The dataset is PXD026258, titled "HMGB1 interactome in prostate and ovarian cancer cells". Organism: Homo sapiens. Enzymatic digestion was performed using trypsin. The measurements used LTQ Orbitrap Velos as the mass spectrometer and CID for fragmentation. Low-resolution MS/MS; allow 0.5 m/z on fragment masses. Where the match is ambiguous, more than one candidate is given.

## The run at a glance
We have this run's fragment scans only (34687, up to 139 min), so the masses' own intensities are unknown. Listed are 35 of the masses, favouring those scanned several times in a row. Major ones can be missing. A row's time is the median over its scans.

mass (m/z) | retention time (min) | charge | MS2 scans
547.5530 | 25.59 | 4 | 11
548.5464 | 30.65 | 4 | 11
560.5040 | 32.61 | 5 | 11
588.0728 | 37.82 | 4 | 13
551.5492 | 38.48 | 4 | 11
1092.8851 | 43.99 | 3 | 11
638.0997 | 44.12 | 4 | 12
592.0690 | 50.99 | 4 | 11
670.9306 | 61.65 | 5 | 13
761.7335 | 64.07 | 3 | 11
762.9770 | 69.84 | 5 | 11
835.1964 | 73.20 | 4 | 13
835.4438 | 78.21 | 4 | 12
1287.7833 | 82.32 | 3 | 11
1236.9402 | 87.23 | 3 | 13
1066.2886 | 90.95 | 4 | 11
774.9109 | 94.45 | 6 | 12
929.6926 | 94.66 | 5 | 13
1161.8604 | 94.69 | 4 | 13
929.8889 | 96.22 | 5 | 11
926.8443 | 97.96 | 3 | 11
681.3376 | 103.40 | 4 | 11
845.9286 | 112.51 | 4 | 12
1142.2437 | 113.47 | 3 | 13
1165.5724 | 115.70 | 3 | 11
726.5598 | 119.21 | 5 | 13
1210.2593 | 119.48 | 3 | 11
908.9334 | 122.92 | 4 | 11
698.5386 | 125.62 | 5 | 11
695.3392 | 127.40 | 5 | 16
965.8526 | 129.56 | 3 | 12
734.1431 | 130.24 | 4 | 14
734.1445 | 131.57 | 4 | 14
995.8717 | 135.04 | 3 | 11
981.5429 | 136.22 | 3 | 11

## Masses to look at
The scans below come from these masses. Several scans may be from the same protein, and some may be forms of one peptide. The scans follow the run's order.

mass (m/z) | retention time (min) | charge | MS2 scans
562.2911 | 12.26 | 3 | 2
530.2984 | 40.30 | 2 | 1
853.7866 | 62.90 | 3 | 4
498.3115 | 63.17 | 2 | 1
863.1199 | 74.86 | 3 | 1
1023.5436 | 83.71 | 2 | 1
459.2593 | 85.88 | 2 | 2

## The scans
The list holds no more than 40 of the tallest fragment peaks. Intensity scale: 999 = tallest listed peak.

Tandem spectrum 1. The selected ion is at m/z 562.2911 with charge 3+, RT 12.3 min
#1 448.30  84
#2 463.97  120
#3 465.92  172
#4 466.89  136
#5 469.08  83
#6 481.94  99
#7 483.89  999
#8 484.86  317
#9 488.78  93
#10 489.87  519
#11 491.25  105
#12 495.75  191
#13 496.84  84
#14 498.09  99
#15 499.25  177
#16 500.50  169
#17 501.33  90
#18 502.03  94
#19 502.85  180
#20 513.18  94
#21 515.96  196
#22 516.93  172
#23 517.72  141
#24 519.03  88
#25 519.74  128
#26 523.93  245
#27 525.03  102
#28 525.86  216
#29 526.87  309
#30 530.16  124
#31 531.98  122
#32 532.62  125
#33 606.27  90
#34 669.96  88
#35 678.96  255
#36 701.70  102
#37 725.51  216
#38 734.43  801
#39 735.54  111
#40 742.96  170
What each peak is: 523.93 [b10++]; 525.86 [y10++]; 678.96 [b13++]; 734.43 [y7-H2O+]; 735.54 [y7-H2O+ 13C]; 742.96 [y14++]
First choice: EAASEM(ox)ARALRGPGPR
Chance of being right: 75%
Other possibilities: EAASEMARALRGP(ox)GPR (15%)
Same sequence; the site is what is uncertain.
Protein: Cullin-9 (CUL9, Q8IWT3)

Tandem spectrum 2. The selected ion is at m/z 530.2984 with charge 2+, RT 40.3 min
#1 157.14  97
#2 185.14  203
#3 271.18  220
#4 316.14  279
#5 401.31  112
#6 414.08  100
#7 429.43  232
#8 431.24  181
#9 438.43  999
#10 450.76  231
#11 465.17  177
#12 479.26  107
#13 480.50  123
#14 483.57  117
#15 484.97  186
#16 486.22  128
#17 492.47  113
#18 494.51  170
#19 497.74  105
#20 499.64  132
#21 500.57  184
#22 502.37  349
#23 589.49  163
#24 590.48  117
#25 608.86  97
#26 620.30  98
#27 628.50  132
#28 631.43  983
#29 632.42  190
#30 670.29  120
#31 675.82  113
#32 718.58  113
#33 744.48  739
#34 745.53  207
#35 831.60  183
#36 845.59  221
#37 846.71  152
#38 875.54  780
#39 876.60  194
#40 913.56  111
What each peak is: 157.14 [a2+]; 185.14 [b2+]; 316.14 [b3+]; 401.31 [a4+]; 429.43 [b4+ or y7-H2O++]; 438.43 [y7++]; 502.37 [y4+]; 631.43 [y5+]; 632.42 [y5+ 13C]; 744.48 [y6+]; 745.53 [y6+ 13C]; 875.54 [y7+]; 876.60 [y7+ 13C]; 913.56 [b8+]
First choice: ALMLENLQK
Chance of being right: 99%
Protein: Apoptotic chromatin condensation inducer in the nucleus (ACIN1, Q9UKV3)

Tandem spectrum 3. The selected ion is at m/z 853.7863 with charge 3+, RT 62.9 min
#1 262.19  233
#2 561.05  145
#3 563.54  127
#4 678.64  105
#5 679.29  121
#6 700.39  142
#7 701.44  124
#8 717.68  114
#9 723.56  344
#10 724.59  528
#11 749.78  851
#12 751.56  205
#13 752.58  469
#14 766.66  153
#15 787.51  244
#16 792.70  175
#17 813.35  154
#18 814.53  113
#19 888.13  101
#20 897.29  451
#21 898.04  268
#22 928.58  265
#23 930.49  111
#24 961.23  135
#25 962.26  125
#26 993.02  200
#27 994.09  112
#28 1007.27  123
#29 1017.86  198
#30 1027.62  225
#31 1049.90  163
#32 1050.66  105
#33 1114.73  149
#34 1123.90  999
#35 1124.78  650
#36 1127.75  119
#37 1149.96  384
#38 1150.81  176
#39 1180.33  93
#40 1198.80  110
What each peak is: 262.19 [y2+]; 563.54 [y5+]; 700.39 [y6+]; 717.68 [b14++]; 749.78 [y21+++]; 787.51 [y22+++]; 813.35 [y7+]; 888.13 [y17-H2O++]; 897.29 [y17++]; 928.58 [y8+]; 930.49 [b18++]; 961.23 [y18++]; 1017.86 [y19++]; 1027.62 [y9+]; 1114.73 [y21-H2O++]; 1123.90 [y21++]; 1149.96 [b22++]; 1180.33 [y22++]
First choice: SLIPDIKPLAGQEAVVDLHADDSR
Chance of being right: 99%
Protein: Apoptotic chromatin condensation inducer in the nucleus (ACIN1, Q9UKV3)

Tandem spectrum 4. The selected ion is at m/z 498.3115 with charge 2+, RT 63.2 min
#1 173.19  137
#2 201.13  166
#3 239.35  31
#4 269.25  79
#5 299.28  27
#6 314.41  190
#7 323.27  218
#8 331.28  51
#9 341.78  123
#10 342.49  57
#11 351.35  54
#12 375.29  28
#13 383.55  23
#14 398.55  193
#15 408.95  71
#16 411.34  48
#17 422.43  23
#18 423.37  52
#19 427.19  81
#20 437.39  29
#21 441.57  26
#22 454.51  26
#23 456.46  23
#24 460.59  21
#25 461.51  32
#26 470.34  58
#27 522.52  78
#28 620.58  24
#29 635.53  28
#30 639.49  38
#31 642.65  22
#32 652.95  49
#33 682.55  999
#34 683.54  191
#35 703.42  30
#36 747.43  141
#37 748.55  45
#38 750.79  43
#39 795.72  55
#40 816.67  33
What each peak is: 173.19 [a2+]; 201.13 [b2+]; 314.41 [b3+]; 341.78 [y6++]; 398.55 [y7++]; 411.34 [b4+]; 470.34 [y4+]; 639.49 [b6+]; 682.55 [y6+]; 683.54 [y6+ 13C]; 795.72 [y7+]
First choice: SLIPDIKPL
Chance of being right: 99%
Protein: Apoptotic chromatin condensation inducer in the nucleus (ACIN1, Q9UKV3)

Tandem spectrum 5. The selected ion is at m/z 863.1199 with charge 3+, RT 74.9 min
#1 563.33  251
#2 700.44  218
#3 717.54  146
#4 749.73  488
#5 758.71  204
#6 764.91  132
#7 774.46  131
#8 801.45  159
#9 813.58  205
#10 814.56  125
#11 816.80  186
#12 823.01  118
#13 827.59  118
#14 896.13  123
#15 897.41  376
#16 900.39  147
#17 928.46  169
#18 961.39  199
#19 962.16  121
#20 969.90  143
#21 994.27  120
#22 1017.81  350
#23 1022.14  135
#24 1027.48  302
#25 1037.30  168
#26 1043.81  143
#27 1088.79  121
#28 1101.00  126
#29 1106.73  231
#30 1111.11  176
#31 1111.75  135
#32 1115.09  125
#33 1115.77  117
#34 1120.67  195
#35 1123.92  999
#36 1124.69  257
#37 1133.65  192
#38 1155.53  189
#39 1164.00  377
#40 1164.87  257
What each peak is: 563.33 [y5+]; 700.44 [y6+]; 749.73 [y21+++]; 813.58 [y7+]; 814.56 [y7+ 13C]; 897.41 [y17++]; 928.46 [y8+]; 961.39 [y18++]; 1017.81 [y19++]; 1027.48 [y9+]; 1115.77 [b11-H2O+]; 1123.92 [y21++]; 1133.65 [b11+]; 1164.00 [b22++]
First choice: (fo)-SLIPDIKPLAGQEAVVDLHADDSR
Chance of being right: 30%
Protein: Apoptotic chromatin condensation inducer in the nucleus (ACIN1, Q9UKV3), if the peptide is right

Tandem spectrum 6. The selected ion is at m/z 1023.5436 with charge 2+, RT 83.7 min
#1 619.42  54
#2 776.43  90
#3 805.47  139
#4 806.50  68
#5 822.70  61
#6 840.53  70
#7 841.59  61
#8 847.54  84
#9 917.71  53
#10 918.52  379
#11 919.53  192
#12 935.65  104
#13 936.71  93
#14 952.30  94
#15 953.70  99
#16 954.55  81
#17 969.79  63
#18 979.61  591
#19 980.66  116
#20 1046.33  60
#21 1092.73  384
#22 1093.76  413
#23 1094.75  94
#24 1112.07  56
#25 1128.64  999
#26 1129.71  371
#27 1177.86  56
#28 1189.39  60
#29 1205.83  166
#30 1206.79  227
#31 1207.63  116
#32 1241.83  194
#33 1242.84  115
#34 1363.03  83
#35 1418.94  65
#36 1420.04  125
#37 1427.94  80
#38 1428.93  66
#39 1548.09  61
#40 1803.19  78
What each peak is: 619.42 [b6+]; 805.47 [b7+]; 806.50 [b7+ 13C]; 918.52 [y8+ or b8+]; 1128.64 [y10+]; 1129.71 [y10+ 13C]; 1241.83 [y11+]; 1242.84 [y11+ 13C]; 1427.94 [y12+]; 1428.93 [y12+ 13C]
First choice: AAPCIYWLPLTDSQIVQK
Chance of being right: 90%
Protein: Apoptotic chromatin condensation inducer in the nucleus (ACIN1, Q9UKV3)

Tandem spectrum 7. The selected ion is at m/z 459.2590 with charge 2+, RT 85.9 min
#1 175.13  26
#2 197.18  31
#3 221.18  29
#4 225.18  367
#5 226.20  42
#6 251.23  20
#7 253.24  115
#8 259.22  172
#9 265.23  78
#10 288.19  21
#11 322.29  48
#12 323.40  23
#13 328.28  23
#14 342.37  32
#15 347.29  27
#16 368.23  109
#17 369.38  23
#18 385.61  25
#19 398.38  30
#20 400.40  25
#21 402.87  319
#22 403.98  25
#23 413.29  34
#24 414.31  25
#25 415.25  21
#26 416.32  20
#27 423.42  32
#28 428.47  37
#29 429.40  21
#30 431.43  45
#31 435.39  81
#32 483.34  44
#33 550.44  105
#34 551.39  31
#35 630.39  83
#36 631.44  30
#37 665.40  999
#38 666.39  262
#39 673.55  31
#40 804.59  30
What each peak is: no ion series assigned
First choice: no peptide assigned

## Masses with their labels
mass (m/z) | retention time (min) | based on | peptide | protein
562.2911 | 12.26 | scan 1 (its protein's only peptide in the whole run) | EAASEM(ox)ARALRGPGPR (site uncertain) | CUL9 (rests on one peptide)
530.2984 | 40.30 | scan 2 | ALMLENLQK | ACIN1
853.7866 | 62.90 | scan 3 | SLIPDIKPLAGQEAVVDLHADDSR | ACIN1
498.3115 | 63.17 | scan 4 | SLIPDIKPL | ACIN1
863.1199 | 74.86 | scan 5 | (fo)-SLIPDIKPLAGQEAVVDLHADDSR (only a guess) | ACIN1, if the peptide is right
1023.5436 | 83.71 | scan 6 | AAPCIYWLPLTDSQIVQK | ACIN1
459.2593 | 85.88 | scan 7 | unknown | -

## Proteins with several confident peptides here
- Scans 2, 3, 4 and 6: 4 peptides of Apoptotic chromatin condensation inducer in the nucleus (ACIN1, Q9UKV3). These scans cover residues 105-113, 873-896 and 1220-1237 of its 1341 residues. Scan 5 may belong here too.